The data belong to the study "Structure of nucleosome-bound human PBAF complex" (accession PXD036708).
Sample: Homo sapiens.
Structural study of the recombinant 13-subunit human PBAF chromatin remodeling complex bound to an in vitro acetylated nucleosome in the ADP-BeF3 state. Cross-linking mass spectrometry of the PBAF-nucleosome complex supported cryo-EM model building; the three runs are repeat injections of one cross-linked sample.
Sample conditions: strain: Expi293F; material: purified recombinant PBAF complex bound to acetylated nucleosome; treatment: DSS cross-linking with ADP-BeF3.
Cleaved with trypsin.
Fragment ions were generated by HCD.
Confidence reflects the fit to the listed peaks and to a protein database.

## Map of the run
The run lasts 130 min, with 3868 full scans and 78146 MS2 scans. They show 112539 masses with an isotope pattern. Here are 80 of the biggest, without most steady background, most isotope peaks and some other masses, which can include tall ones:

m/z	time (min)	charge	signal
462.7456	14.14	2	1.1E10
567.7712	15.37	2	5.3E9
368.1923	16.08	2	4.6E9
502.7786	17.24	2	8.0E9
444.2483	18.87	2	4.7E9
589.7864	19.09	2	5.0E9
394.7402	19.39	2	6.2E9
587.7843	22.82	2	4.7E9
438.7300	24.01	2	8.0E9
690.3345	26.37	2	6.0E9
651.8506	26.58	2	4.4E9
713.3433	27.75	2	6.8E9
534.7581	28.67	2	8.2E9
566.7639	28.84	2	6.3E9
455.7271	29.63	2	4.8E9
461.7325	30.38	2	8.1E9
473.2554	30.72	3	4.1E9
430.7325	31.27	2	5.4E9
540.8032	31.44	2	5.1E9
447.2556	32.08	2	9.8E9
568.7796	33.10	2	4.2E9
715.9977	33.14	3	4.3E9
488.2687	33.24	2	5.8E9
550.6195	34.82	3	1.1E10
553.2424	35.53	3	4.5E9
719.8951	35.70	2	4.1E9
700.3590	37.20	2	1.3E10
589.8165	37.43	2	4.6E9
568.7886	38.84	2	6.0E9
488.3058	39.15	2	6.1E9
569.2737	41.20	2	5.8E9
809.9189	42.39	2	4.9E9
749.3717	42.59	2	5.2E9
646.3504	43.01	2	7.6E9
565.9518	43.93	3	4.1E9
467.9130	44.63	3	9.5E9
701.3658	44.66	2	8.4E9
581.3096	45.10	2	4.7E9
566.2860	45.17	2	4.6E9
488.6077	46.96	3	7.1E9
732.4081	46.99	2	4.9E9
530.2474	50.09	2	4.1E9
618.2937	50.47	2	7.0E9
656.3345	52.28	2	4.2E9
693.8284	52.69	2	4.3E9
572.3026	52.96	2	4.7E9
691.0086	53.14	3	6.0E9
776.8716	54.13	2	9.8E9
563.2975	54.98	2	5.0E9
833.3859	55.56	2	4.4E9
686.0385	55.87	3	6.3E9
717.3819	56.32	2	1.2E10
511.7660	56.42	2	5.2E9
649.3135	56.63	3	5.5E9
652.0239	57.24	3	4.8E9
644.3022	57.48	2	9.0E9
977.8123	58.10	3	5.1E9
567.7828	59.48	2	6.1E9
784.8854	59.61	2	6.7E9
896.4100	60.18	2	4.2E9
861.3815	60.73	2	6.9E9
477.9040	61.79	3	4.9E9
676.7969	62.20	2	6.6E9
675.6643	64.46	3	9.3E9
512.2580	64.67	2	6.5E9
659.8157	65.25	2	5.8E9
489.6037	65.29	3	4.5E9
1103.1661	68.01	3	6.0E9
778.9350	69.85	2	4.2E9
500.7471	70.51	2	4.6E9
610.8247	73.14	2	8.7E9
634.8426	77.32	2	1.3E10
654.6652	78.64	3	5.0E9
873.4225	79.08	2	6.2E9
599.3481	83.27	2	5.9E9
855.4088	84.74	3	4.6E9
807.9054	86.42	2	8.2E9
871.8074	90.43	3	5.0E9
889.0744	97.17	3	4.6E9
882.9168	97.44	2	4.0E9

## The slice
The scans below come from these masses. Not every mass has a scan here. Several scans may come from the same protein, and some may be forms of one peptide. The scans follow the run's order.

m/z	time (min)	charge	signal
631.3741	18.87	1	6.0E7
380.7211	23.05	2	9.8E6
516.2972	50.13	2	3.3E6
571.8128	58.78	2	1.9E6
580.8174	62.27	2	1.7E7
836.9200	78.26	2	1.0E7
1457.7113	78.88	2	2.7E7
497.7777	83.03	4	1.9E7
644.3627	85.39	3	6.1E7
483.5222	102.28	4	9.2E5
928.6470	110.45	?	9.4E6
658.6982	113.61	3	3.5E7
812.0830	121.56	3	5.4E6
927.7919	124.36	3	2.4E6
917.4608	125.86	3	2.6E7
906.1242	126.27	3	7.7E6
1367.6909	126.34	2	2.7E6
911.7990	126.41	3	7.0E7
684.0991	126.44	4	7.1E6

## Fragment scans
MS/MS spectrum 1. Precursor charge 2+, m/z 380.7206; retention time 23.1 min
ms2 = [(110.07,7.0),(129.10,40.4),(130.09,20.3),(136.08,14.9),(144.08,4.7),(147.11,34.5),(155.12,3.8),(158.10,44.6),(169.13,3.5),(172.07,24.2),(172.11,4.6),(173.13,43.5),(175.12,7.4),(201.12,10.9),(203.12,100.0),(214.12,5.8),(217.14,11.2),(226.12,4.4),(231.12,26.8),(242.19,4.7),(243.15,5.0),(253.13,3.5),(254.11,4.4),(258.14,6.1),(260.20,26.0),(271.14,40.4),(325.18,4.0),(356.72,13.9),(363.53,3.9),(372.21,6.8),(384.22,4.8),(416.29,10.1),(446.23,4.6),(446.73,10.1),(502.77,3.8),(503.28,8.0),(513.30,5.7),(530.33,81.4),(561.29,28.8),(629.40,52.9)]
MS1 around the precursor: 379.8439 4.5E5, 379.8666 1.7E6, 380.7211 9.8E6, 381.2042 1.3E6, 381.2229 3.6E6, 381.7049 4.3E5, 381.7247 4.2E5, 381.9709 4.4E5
Peptide call: MVNGVLK, very high, 99%
Source protein: SWI/SNF-related matrix-associated actin-dependent regulator of chromatin subfamily A member 4 (SMARCA4, P51532)
Peak identities: y1-H2O = 129.10; y1-NH3 = 130.09; internal NG-CO = 144.08; y1 = 147.11; internal NG = 172.07; a2 = 203.12; internal VN = 214.12; b2 = 231.12; y2-H2O = 242.19; y2 = 260.20; internal VNG = 271.14; prec-NH3++ = 372.21; internal NGVL = 384.22; y4 = 416.29; y5-NH3 = 513.30; y5 = 530.33; y6 = 629.40

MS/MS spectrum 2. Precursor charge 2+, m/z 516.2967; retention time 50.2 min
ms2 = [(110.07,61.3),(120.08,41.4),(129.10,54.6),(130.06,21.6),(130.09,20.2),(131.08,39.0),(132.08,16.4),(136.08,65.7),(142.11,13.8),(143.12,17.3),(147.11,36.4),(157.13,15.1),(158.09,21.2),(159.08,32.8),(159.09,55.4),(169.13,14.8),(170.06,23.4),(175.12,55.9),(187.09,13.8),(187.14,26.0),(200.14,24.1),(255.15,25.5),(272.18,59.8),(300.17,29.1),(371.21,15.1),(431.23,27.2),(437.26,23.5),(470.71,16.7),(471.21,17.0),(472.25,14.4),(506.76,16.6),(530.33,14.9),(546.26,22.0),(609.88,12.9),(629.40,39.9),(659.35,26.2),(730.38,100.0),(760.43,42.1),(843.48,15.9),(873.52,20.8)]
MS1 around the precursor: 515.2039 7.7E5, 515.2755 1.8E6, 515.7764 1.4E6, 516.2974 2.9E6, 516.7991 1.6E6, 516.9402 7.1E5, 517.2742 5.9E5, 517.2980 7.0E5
Compared with scan 1, the neutral mass is about 271.15 Da heavier. The peaks in common include scan 1's y1, y5 and y6.
Peptide call: SALMVNGVLK, very high, 99%
Source protein: SWI/SNF-related matrix-associated actin-dependent regulator of chromatin subfamily A member 4 (SMARCA4, P51532)
Peak identities: y1-H2O = 129.10; y1-NH3 = 130.09; a2 = 131.08; y1 = 147.11; b2 = 159.08; y8++ = 437.26; y5 = 530.33; y6 = 629.40; y7 = 760.43; y8 = 873.52

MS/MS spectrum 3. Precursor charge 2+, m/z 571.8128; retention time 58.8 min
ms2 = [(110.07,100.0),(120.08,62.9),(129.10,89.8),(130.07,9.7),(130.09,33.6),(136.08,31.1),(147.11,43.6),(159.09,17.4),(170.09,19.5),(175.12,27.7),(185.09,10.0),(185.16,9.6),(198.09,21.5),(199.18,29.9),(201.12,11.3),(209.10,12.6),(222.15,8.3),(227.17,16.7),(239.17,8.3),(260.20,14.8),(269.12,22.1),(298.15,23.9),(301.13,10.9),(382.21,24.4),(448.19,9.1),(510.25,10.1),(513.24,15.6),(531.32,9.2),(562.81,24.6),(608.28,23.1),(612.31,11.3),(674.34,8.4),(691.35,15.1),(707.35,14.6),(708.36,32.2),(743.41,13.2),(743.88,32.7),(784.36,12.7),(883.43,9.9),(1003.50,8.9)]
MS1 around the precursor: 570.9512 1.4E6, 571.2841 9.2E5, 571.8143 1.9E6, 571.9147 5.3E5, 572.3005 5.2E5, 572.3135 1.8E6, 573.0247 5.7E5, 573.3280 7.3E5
Peptide call: QSALMVN[Ammonia-loss]GVLK, very low, 35%; something else, moderate, 65%
Source protein: SWI/SNF-related matrix-associated actin-dependent regulator of chromatin subfamily A member 4 (SMARCA4, P51532), if the peptide is right
Peak identities: y1-H2O = 129.10; y1-NH3 = 130.09; y1 = 147.11; b2-H2O = 198.09; y2 = 260.20; b3-H2O = 269.12; b4-H2O = 382.21; prec-H2O++ = 562.81; y7 = 743.41; b8 = 784.36; b9 = 883.43

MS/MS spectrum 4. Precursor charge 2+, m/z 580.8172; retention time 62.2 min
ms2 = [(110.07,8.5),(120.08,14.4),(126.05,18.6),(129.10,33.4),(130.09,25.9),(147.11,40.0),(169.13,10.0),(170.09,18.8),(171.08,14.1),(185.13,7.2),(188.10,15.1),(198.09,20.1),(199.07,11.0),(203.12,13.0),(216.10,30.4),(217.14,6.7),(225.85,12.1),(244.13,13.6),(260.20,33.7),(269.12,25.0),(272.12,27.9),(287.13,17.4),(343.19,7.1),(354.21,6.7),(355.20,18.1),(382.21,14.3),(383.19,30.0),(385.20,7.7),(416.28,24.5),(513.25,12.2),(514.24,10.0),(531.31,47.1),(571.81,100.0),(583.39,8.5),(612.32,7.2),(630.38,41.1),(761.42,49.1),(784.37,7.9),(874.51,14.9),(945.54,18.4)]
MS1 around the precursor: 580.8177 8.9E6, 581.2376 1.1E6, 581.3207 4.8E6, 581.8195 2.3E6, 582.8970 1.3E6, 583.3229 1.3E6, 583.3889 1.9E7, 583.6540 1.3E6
Compared with scan 1, the neutral mass is about 400.19 Da heavier. The peaks in common include scan 1's y1, y2 and y4.
Peptide call: QSALMVN[Deamidated]GVLK, very high, 99%
Source protein: SWI/SNF-related matrix-associated actin-dependent regulator of chromatin subfamily A member 4 (SMARCA4, P51532)
Peak identities: y1-H2O = 129.10; y1-NH3 = 130.09; y1 = 147.11; internal AL = 185.13; a2 = 188.10; b2-H2O = 198.09; b2-NH3 = 199.07; b2 = 216.10; y2 = 260.20; b3-H2O = 269.12; internal VN[Deamidated]G = 272.12; b3 = 287.13; b4-H2O = 382.21; b4-NH3 = 383.19; internal N[Deamidated]GVL = 385.20; y4 = 416.28; b5-H2O = 513.25; b5-NH3 = 514.24; y5 = 531.31; prec-H2O++ = 571.81; b6-H2O = 612.32; y6 = 630.38; y7 = 761.42; y8 = 874.51; y9 = 945.54

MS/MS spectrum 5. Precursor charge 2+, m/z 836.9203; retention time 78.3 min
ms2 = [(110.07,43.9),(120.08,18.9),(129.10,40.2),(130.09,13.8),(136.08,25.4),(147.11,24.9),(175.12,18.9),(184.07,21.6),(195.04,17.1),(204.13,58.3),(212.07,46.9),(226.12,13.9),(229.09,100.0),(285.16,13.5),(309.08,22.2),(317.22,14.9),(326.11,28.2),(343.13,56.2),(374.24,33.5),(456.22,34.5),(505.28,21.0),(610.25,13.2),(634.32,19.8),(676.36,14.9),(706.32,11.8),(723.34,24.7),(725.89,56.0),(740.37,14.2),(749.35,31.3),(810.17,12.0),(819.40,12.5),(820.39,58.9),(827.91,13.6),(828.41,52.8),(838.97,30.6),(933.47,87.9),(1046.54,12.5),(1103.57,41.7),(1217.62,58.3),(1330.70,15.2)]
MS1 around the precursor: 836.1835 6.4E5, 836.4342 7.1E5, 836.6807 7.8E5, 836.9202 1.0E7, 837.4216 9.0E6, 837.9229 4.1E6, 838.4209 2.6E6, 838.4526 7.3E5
Peptide call: NNNLNGILADEMGLGK, high, 90%
Source protein: SWI/SNF-related matrix-associated actin-dependent regulator of chromatin subfamily A member 4 (SMARCA4, P51532) (or a close relative)
Peak identities: y1-H2O = 129.10; y1-NH3 = 130.09; y1 = 147.11; y2 = 204.13; b2-NH3 = 212.07; b2 = 229.09; internal LNG = 285.16; y3 = 317.22; b3-NH3 = 326.11; b3 = 343.13; y4 = 374.24; b4 = 456.22; y5 = 505.28; b6-NH3 = 610.25; y6 = 634.32; b7-NH3 = 723.34; b7 = 740.37; y7 = 749.35; y8 = 820.39; prec-H2O++ = 827.91; prec-NH3++ = 828.41; y9 = 933.47; y10 = 1046.54; y11 = 1103.57; y12 = 1217.62; y13 = 1330.70

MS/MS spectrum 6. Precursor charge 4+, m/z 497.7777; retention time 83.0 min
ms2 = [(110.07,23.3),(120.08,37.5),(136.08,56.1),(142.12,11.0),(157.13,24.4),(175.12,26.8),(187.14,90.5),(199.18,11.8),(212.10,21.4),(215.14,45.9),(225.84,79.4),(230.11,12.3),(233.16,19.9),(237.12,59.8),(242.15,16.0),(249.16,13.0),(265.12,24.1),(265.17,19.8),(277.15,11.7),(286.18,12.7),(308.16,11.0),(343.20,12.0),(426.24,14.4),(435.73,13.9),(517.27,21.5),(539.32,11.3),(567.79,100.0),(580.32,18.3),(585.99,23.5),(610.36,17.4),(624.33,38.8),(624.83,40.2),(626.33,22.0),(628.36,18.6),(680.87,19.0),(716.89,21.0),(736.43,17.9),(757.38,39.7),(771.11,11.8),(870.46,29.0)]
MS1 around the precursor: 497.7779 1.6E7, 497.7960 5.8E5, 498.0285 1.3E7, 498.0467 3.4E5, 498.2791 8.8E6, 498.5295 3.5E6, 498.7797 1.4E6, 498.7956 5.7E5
Peptide call: TIQTIALITYLMEH[Carbamidomethyl]KR, very low, 35%; TIQTIALITYLMEHK[Carbamidomethyl]R, very low, 30%; TIQTIALITYLME[Carbamidomethyl]HKR, very low, 10%; something else, very low, 25%
The fragments leave the site open.
Source protein: SWI/SNF-related matrix-associated actin-dependent regulator of chromatin subfamily A member 4 (SMARCA4, P51532) (or a close relative), if the peptide is right
Peak identities for the leading candidate: imm(H) = 110.07; imm(Y) = 136.08; y1 = 175.12; a2 = 187.14; internal QT-H2O = 212.10; b2 = 215.14; internal QT = 230.11; internal TY-CO = 237.12; internal IQ = 242.15; internal YL-CO = 249.16; internal TY = 265.12; internal YL = 277.15; internal TIA = 286.18; b3 = 343.20; b4-H2O = 426.24; y6++ = 435.73; y7++ = 517.27; b5-H2O = 539.32; y8++ = 567.79; b6-H2O = 610.36; y9++ = 624.33; y9++ isotope = 624.83; y4 = 626.33; b6 = 628.36; y10++ = 680.87; y5 = 757.38; y6 = 870.46

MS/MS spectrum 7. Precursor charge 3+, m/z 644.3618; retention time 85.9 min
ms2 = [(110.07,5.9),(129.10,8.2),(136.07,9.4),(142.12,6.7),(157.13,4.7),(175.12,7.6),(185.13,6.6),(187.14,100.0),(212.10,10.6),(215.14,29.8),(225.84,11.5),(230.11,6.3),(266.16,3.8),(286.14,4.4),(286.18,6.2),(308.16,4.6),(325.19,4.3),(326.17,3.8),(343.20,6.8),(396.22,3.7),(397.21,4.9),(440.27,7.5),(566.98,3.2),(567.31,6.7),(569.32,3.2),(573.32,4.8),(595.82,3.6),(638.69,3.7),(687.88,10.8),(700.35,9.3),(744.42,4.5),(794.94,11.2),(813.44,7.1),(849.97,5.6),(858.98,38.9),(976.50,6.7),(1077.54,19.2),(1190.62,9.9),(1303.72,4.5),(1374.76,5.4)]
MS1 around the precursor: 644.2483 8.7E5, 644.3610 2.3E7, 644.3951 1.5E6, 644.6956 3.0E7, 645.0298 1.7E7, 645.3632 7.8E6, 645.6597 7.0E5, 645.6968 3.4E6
Peptide call: TIQTIALITYLMEHKR, very high, 99%
Source protein: SWI/SNF-related matrix-associated actin-dependent regulator of chromatin subfamily A member 4 (SMARCA4, P51532) (or a close relative)
Peak identities: imm(H) = 110.07; imm(Y) = 136.07; internal IA-CO = 157.13; y1 = 175.12; internal IA = 185.13; a2 = 187.14; internal QT-H2O = 212.10; b2 = 215.14; internal QT = 230.11; internal HK = 266.16; b3-H2O = 325.19; b3-NH3 = 326.17; b3 = 343.20; y3 = 440.27; y4 = 569.32; y9++ = 595.82; prec-NH3+++ = 638.69; y11++ = 687.88; y5 = 700.35; y12++ = 744.42; y13++ = 794.94; y6 = 813.44; y14-H2O++ = 849.97; y14++ = 858.98; y7 = 976.50; y8 = 1077.54; y9 = 1190.62; y10 = 1303.72; y11 = 1374.76

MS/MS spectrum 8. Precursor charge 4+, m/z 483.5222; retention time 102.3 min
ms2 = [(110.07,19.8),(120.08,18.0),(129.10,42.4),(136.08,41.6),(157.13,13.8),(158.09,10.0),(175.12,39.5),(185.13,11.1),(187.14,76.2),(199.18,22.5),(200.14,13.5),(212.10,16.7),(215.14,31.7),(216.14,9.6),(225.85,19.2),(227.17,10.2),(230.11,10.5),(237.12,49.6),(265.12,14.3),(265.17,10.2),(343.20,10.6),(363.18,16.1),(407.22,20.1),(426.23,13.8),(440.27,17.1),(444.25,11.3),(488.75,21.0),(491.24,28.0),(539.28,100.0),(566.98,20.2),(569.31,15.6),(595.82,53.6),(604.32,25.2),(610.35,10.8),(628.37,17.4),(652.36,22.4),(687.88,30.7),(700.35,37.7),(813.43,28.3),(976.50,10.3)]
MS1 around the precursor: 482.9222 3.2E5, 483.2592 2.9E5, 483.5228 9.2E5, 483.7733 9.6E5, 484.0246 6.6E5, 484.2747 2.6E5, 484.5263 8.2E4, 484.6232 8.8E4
The same neutral mass as scan 7, in a different charge state, but 16 min later. Shared peaks include that scan's y1, y3, y4, y5, y6, y7, y9++ and y11++.
Peptide call: TIQTIALITYLMEHKR, very high, 99%
Source protein: SWI/SNF-related matrix-associated actin-dependent regulator of chromatin subfamily A member 4 (SMARCA4, P51532) (or a close relative)
Peak identities: imm(H) = 110.07; imm(Y) = 136.08; internal IA-CO = 157.13; y1-NH3 = 158.09; y1 = 175.12; internal IA = 185.13; a2 = 187.14; internal LI-CO = 199.18; internal QT-H2O = 212.10; b2 = 215.14; internal LI = 227.17; internal QT = 230.11; internal TY-CO = 237.12; internal TY = 265.12; b3 = 343.20; y6++ = 407.22; b4-H2O = 426.23; y3 = 440.27; b4 = 444.25; y7++ = 488.75; y8++ = 539.28; y4 = 569.31; y9++ = 595.82; b6-H2O = 610.35; b6 = 628.37; y10++ = 652.36; y11++ = 687.88; y5 = 700.35; y6 = 813.43; y7 = 976.50

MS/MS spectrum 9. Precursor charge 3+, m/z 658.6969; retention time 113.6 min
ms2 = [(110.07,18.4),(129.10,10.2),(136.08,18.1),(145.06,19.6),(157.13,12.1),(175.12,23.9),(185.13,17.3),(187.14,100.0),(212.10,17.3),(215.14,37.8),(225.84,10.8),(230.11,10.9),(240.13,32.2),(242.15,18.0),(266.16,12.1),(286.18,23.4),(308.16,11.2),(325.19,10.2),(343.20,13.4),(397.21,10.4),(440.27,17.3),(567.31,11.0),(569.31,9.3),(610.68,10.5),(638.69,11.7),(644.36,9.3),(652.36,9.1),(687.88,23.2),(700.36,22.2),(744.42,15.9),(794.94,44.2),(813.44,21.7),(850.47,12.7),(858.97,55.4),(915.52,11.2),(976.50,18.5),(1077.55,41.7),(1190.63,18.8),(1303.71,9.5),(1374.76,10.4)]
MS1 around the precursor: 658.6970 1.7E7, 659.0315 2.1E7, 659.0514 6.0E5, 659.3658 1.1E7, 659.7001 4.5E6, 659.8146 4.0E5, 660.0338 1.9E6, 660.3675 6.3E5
Relative to scan 7, this peptide measures about 43.01 Da heavier. The peaks in common include that scan's y8, y9, y10, y11, y11++, y12++, y13++ and y14++.
Peptide call: [Carbamyl]-TIQTIALITYLMEHKR, high, 85%; something else, very low, 15%
Source protein: SWI/SNF-related matrix-associated actin-dependent regulator of chromatin subfamily A member 4 (SMARCA4, P51532) (or a close relative)
Peak identities: imm(H) = 110.07; imm(Y) = 136.08; b1 = 145.06; internal IA-CO = 157.13; y1 = 175.12; internal IA = 185.13; internal TI-CO = 187.14; internal QT-H2O = 212.10; internal TI = 215.14; internal QT = 230.11; b2-H2O = 240.13; internal IQ = 242.15; internal HK = 266.16; internal TIA = 286.18; internal IQT-H2O = 325.19; internal IQT = 343.20; y3 = 440.27; y4 = 569.31; y15+++ = 610.68; y10++ = 652.36; y11++ = 687.88; y5 = 700.36; y12++ = 744.42; y13++ = 794.94; y6 = 813.44; y14-NH3++ = 850.47; y14++ = 858.97; y15++ = 915.52; y7 = 976.50; y8 = 1077.55; y9 = 1190.63; y10 = 1303.71; y11 = 1374.76

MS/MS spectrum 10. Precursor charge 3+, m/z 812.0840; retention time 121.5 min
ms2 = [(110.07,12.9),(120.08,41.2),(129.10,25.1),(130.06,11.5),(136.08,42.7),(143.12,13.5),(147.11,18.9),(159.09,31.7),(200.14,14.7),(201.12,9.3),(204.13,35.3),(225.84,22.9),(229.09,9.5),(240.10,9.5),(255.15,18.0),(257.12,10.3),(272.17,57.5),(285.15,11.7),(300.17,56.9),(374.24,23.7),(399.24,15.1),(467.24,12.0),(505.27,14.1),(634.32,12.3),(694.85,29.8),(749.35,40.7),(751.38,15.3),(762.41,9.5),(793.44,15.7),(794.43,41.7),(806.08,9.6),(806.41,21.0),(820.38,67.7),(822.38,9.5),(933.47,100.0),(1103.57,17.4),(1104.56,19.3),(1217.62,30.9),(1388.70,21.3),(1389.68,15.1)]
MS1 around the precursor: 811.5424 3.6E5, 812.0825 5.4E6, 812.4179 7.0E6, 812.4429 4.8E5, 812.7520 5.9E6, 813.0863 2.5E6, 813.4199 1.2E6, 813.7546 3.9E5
Compared with scan 5, this peptide measures about 761.40 Da heavier. Shared peaks include scan 5's y2, y4, y5, y6, y7, y8, y9 and y11. Moved by the same mass: that scan's b3 to 1104.56 (b9 here), b4 to 1217.62 (b10 here).
Peptide call: WLVSLYNNNLNGILADEMGLGK, very high, 99%
Source protein: SWI/SNF-related matrix-associated actin-dependent regulator of chromatin subfamily A member 4 (SMARCA4, P51532)
Peak identities: y1-H2O = 129.10; imm(Y) = 136.08; y1 = 147.11; imm(W) = 159.09; internal SL = 201.12; y2 = 204.13; internal NN = 229.09; a2 = 272.17; internal LNG = 285.15; b2 = 300.17; y4 = 374.24; b3 = 399.24; y9++ = 467.24; y5 = 505.27; y6 = 634.32; y7 = 749.35; b6 = 762.41; prec-H2O+++ = 806.08; prec-NH3+++ = 806.41; y8 = 820.38; y9 = 933.47; y11 = 1103.57; b9 = 1104.56; b10 = 1217.62; b12 = 1388.70

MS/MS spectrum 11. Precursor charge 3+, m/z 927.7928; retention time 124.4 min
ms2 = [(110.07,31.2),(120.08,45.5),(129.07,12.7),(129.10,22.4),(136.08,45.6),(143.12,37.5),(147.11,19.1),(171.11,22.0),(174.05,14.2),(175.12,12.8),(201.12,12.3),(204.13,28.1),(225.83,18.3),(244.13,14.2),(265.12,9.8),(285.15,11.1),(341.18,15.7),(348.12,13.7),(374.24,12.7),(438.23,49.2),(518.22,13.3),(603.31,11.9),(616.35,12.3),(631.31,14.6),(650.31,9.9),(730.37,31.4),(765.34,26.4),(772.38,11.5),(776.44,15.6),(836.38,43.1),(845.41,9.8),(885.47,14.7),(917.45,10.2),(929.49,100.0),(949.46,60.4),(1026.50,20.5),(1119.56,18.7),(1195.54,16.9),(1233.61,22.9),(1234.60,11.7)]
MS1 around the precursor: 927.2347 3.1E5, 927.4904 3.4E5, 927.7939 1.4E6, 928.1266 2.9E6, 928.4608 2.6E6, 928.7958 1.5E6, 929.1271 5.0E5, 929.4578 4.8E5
Compared with scan 10, the neutral mass is about 347.13 Da heavier. The peaks in common include scan 10's y1, y2 and y4.
Peptide call: GLEW[Dioxidation]LVSLYNNNLNGILADEM[Oxidation]GLGK, high, 85%; something else, very low, 15%
Source protein: SWI/SNF-related matrix-associated actin-dependent regulator of chromatin subfamily A member 4 (SMARCA4, P51532)
Peak identities: y1-H2O = 129.10; imm(Y) = 136.08; a2 = 143.12; y1 = 147.11; b2 = 171.11; internal SL = 201.12; y2 = 204.13; internal LNG = 285.15; internal EW[Dioxidation] = 348.12; y4 = 374.24; b4 = 518.22; a5 = 603.31; b5 = 631.31; y6 = 650.31; b6 = 730.37; y7 = 765.34; y8-CH4SO = 772.38; y8 = 836.38; y17-H2O++ = 917.45; y9 = 949.46; y19++ = 1026.50; y11 = 1119.56; y12 = 1233.61

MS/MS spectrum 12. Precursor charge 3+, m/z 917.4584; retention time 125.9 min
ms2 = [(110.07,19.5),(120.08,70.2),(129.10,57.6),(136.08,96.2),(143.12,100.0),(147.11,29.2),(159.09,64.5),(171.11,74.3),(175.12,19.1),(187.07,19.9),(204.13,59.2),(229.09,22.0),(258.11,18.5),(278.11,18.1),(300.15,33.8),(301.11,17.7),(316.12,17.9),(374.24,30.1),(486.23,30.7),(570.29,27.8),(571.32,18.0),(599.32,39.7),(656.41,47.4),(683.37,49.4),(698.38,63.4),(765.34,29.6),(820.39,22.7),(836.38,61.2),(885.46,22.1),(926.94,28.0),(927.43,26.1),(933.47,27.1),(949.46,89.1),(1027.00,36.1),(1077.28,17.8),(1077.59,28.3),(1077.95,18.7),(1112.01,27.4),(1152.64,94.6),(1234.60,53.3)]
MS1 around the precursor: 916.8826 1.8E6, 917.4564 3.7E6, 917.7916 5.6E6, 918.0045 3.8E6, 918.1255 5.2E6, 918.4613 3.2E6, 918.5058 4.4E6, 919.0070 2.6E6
Compared with scan 11, this peptide measures about 31.00 Da lighter. The peaks in common include that scan's b2, y1, y2, y4, y7, y8 and y9.
Peptide call: GLEWLVSLYNNNLN[Deamidated]GILADEM[Oxidation]GLGK, high, 90%
Source protein: SWI/SNF-related matrix-associated actin-dependent regulator of chromatin subfamily A member 4 (SMARCA4, P51532)
Peak identities: y1-H2O = 129.10; imm(Y) = 136.08; a2 = 143.12; y1 = 147.11; imm(W) = 159.09; b2 = 171.11; internal AD = 187.07; y2 = 204.13; internal NN = 229.09; internal YN = 278.11; b3 = 300.15; y4 = 374.24; b4 = 486.23; a5 = 571.32; b5 = 599.32; b6 = 698.38; y7 = 765.34; y8 = 836.38; y9-CH4SO = 885.46; y17++ = 926.94; y9 = 949.46; y19++ = 1027.00; y12 = 1234.60

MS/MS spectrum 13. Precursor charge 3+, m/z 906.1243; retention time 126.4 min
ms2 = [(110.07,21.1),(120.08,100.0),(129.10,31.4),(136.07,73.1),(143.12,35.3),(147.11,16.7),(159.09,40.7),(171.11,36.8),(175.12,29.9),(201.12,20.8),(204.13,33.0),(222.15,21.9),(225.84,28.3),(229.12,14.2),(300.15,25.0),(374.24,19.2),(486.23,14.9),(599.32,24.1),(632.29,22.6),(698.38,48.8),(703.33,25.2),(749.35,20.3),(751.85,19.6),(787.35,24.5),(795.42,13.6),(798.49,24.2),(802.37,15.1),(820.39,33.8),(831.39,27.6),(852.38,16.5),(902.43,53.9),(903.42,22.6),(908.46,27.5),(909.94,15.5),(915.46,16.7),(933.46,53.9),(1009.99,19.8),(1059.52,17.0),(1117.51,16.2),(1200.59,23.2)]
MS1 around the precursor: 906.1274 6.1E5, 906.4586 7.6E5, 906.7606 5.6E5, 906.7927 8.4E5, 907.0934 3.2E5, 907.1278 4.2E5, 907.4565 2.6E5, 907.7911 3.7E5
Against scan 10, this peptide measures about 282.12 Da heavier. Shared peaks include scan 10's y1, y2, y4, y7, y8 and y9.
Peptide call: GLEWLVSLYNNNLN[Ammonia-loss]GILADEMGLGK, moderate, 65%; something else, very low, 35%
Source protein: SWI/SNF-related matrix-associated actin-dependent regulator of chromatin subfamily A member 4 (SMARCA4, P51532), if the peptide is right
Peak identities: y1-H2O = 129.10; imm(Y) = 136.07; a2 = 143.12; y1 = 147.11; imm(W) = 159.09; b2 = 171.11; internal SL = 201.12; y2 = 204.13; b3 = 300.15; y4 = 374.24; b4 = 486.23; b5 = 599.32; b6 = 698.38; y7 = 749.35; y8-H2O = 802.37; y8 = 820.39; y17++ = 909.94; y9-H2O = 915.46; y9 = 933.46; y19++ = 1009.99; y20++ = 1059.52; y12 = 1200.59

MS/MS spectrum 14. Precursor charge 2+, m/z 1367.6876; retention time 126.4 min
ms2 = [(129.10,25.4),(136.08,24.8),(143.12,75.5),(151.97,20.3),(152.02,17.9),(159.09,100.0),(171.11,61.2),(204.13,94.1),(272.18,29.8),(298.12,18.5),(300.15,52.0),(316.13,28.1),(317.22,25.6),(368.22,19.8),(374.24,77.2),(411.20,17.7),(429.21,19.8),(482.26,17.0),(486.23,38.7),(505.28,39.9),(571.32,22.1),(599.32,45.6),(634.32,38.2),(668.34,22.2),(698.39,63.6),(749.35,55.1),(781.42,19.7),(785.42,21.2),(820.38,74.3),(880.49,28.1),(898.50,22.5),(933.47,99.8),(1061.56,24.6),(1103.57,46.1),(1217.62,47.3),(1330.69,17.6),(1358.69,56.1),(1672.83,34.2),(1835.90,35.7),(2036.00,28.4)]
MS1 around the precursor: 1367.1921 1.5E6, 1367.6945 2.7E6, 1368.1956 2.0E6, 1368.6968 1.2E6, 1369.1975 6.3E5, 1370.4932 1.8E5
Peptide call: GLEWLVSLYNNNLNGILADEMGLGK selected as M+1, very high, 99%
Source protein: SWI/SNF-related matrix-associated actin-dependent regulator of chromatin subfamily A member 4 (SMARCA4, P51532)
Peak identities: y1-H2O = 129.10; imm(Y) = 136.08; a2 = 143.12; imm(W) = 159.09; b2 = 171.11; y2 = 204.13; internal EW-H2O = 298.12; b3 = 300.15; internal EW = 316.13; y3 = 317.22; y4 = 374.24; internal LEW-H2O = 411.20; internal LEW = 429.21; b4 = 486.23; y5 = 505.28; a5 = 571.32; b5 = 599.32; y6 = 634.32; b6 = 698.39; y7 = 749.35; b7 = 785.42; y8 = 820.38; b8-H2O = 880.49; b8 = 898.50; y9 = 933.47; b9 = 1061.56; y11 = 1103.57; y12 = 1217.62; y13 = 1330.69; prec-NH3++ = 1358.69; y16 = 1672.83; y17 = 1835.90; y19 = 2036.00

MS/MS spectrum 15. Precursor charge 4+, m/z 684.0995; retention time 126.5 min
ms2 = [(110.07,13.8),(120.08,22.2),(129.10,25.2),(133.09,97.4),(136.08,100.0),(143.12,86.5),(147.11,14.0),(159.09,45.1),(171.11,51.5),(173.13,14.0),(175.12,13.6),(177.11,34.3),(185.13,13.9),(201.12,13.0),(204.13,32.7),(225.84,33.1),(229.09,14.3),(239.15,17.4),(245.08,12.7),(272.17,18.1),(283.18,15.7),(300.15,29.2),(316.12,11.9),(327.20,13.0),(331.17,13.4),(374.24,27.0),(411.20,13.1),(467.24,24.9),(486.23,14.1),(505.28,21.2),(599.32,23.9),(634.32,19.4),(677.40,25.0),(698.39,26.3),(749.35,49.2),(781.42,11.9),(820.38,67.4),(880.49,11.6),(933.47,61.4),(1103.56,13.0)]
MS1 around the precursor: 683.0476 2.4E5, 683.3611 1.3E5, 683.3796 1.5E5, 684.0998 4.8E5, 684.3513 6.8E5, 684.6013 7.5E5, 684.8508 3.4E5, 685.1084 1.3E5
Against scan 10, the neutral mass is about 299.14 Da heavier. Recurring here: that scan's y4, y5, y6, y7, y8, y9, y9++ and y11. Moved by the same mass: that scan's b2 to 599.32 (b5 here), b3 to 698.39 (b6 here).
Peptide call: GLEWLVSLYNNNLNGILADEMGLGK, very high, 99%
Source protein: SWI/SNF-related matrix-associated actin-dependent regulator of chromatin subfamily A member 4 (SMARCA4, P51532)
Peak identities: y1-H2O = 129.10; imm(Y) = 136.08; a2 = 143.12; y1 = 147.11; imm(W) = 159.09; b2 = 171.11; internal SL-CO = 173.13; internal LA = 185.13; internal SL = 201.12; y2 = 204.13; internal NN = 229.09; internal DE = 245.08; b3 = 300.15; y4 = 374.24; y9++ = 467.24; b4 = 486.23; y5 = 505.28; b5 = 599.32; y6 = 634.32; b6 = 698.39; y7 = 749.35; y8 = 820.38; b8-H2O = 880.49; y9 = 933.47; y11 = 1103.56

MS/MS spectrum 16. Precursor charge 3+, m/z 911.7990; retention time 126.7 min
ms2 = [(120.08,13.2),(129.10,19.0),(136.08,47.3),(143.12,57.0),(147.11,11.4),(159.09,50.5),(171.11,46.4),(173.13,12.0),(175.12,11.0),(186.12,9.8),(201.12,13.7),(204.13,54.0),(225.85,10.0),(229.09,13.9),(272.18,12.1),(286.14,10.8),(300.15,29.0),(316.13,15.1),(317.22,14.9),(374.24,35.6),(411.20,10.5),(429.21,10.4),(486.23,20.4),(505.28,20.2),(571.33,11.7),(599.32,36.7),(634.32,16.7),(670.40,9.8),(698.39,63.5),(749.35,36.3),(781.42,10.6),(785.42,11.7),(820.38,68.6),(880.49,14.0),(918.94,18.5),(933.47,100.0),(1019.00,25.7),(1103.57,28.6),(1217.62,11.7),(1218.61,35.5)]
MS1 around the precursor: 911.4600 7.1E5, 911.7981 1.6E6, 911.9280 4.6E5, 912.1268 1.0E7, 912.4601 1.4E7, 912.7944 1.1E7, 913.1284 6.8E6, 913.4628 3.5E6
Same neutral mass as scan 15, at another charge and at about the same time. Recurring here: scan 15's y2, y4, y5, y6, y7, y8, y9 and y11.
Peptide call: GLEWLVSLYNNNLNGILADEMGLGK, very high, 99%
Source protein: SWI/SNF-related matrix-associated actin-dependent regulator of chromatin subfamily A member 4 (SMARCA4, P51532)
Peak identities: y1-H2O = 129.10; imm(Y) = 136.08; a2 = 143.12; y1 = 147.11; imm(W) = 159.09; b2 = 171.11; internal SL-CO = 173.13; y2-H2O = 186.12; internal SL = 201.12; y2 = 204.13; internal NN = 229.09; b3 = 300.15; internal EW = 316.13; y3 = 317.22; y4 = 374.24; internal LEW-H2O = 411.20; internal LEW = 429.21; b4 = 486.23; y5 = 505.28; b5 = 599.32; y6 = 634.32; b6 = 698.39; y7 = 749.35; b7 = 785.42; y8 = 820.38; b8-H2O = 880.49; y9 = 933.47; y11 = 1103.57; y12 = 1217.62

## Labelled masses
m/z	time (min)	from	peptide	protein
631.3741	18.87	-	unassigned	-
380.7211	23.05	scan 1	MVNGVLK	SMARCA4
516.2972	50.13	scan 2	SALMVNGVLK	SMARCA4
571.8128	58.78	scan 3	QSALMVN[Ammonia-loss]GVLK (only a guess)	SMARCA4, if the peptide is right
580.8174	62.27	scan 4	QSALMVN[Deamidated]GVLK	SMARCA4
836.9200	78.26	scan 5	NNNLNGILADEMGLGK	SMARCA4 (or a close relative)
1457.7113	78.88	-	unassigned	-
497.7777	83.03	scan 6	TIQTIALITYLMEH[Carbamidomethyl]KR (only a guess)	SMARCA4 (or a close relative), if the peptide is right
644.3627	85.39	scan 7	TIQTIALITYLMEHKR	SMARCA4 (or a close relative)
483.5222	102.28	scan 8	TIQTIALITYLMEHKR	SMARCA4 (or a close relative)
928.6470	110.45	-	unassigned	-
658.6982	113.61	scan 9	[Carbamyl]-TIQTIALITYLMEHKR	SMARCA4 (or a close relative)
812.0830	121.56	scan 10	WLVSLYNNNLNGILADEMGLGK	SMARCA4
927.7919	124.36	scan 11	GLEW[Dioxidation]LVSLYNNNLNGILADEM[Oxidation]GLGK	SMARCA4
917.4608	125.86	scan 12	GLEWLVSLYNNNLN[Deamidated]GILADEM[Oxidation]GLGK	SMARCA4
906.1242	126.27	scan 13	GLEWLVSLYNNNLN[Ammonia-loss]GILADEMGLGK (uncertain)	SMARCA4, if the peptide is right
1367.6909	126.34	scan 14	GLEWLVSLYNNNLNGILADEMGLGK selected as M+1	SMARCA4
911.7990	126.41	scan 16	GLEWLVSLYNNNLNGILADEMGLGK	SMARCA4
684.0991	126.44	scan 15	GLEWLVSLYNNNLNGILADEMGLGK	SMARCA4

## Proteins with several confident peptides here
- Scans 1, 2, 4, 5, 7, 8, 9, 10, 11, 12, 14, 15 and 16: 7 peptides of SWI/SNF-related matrix-associated actin-dependent regulator of chromatin subfamily A member 4 (SMARCA4, P51532). These scans cover residues 745-755 and 761-801 of its 1647 residues. 2 of the peptides could also come from a close relative. Scans 3, 6 and 13 may belong here too.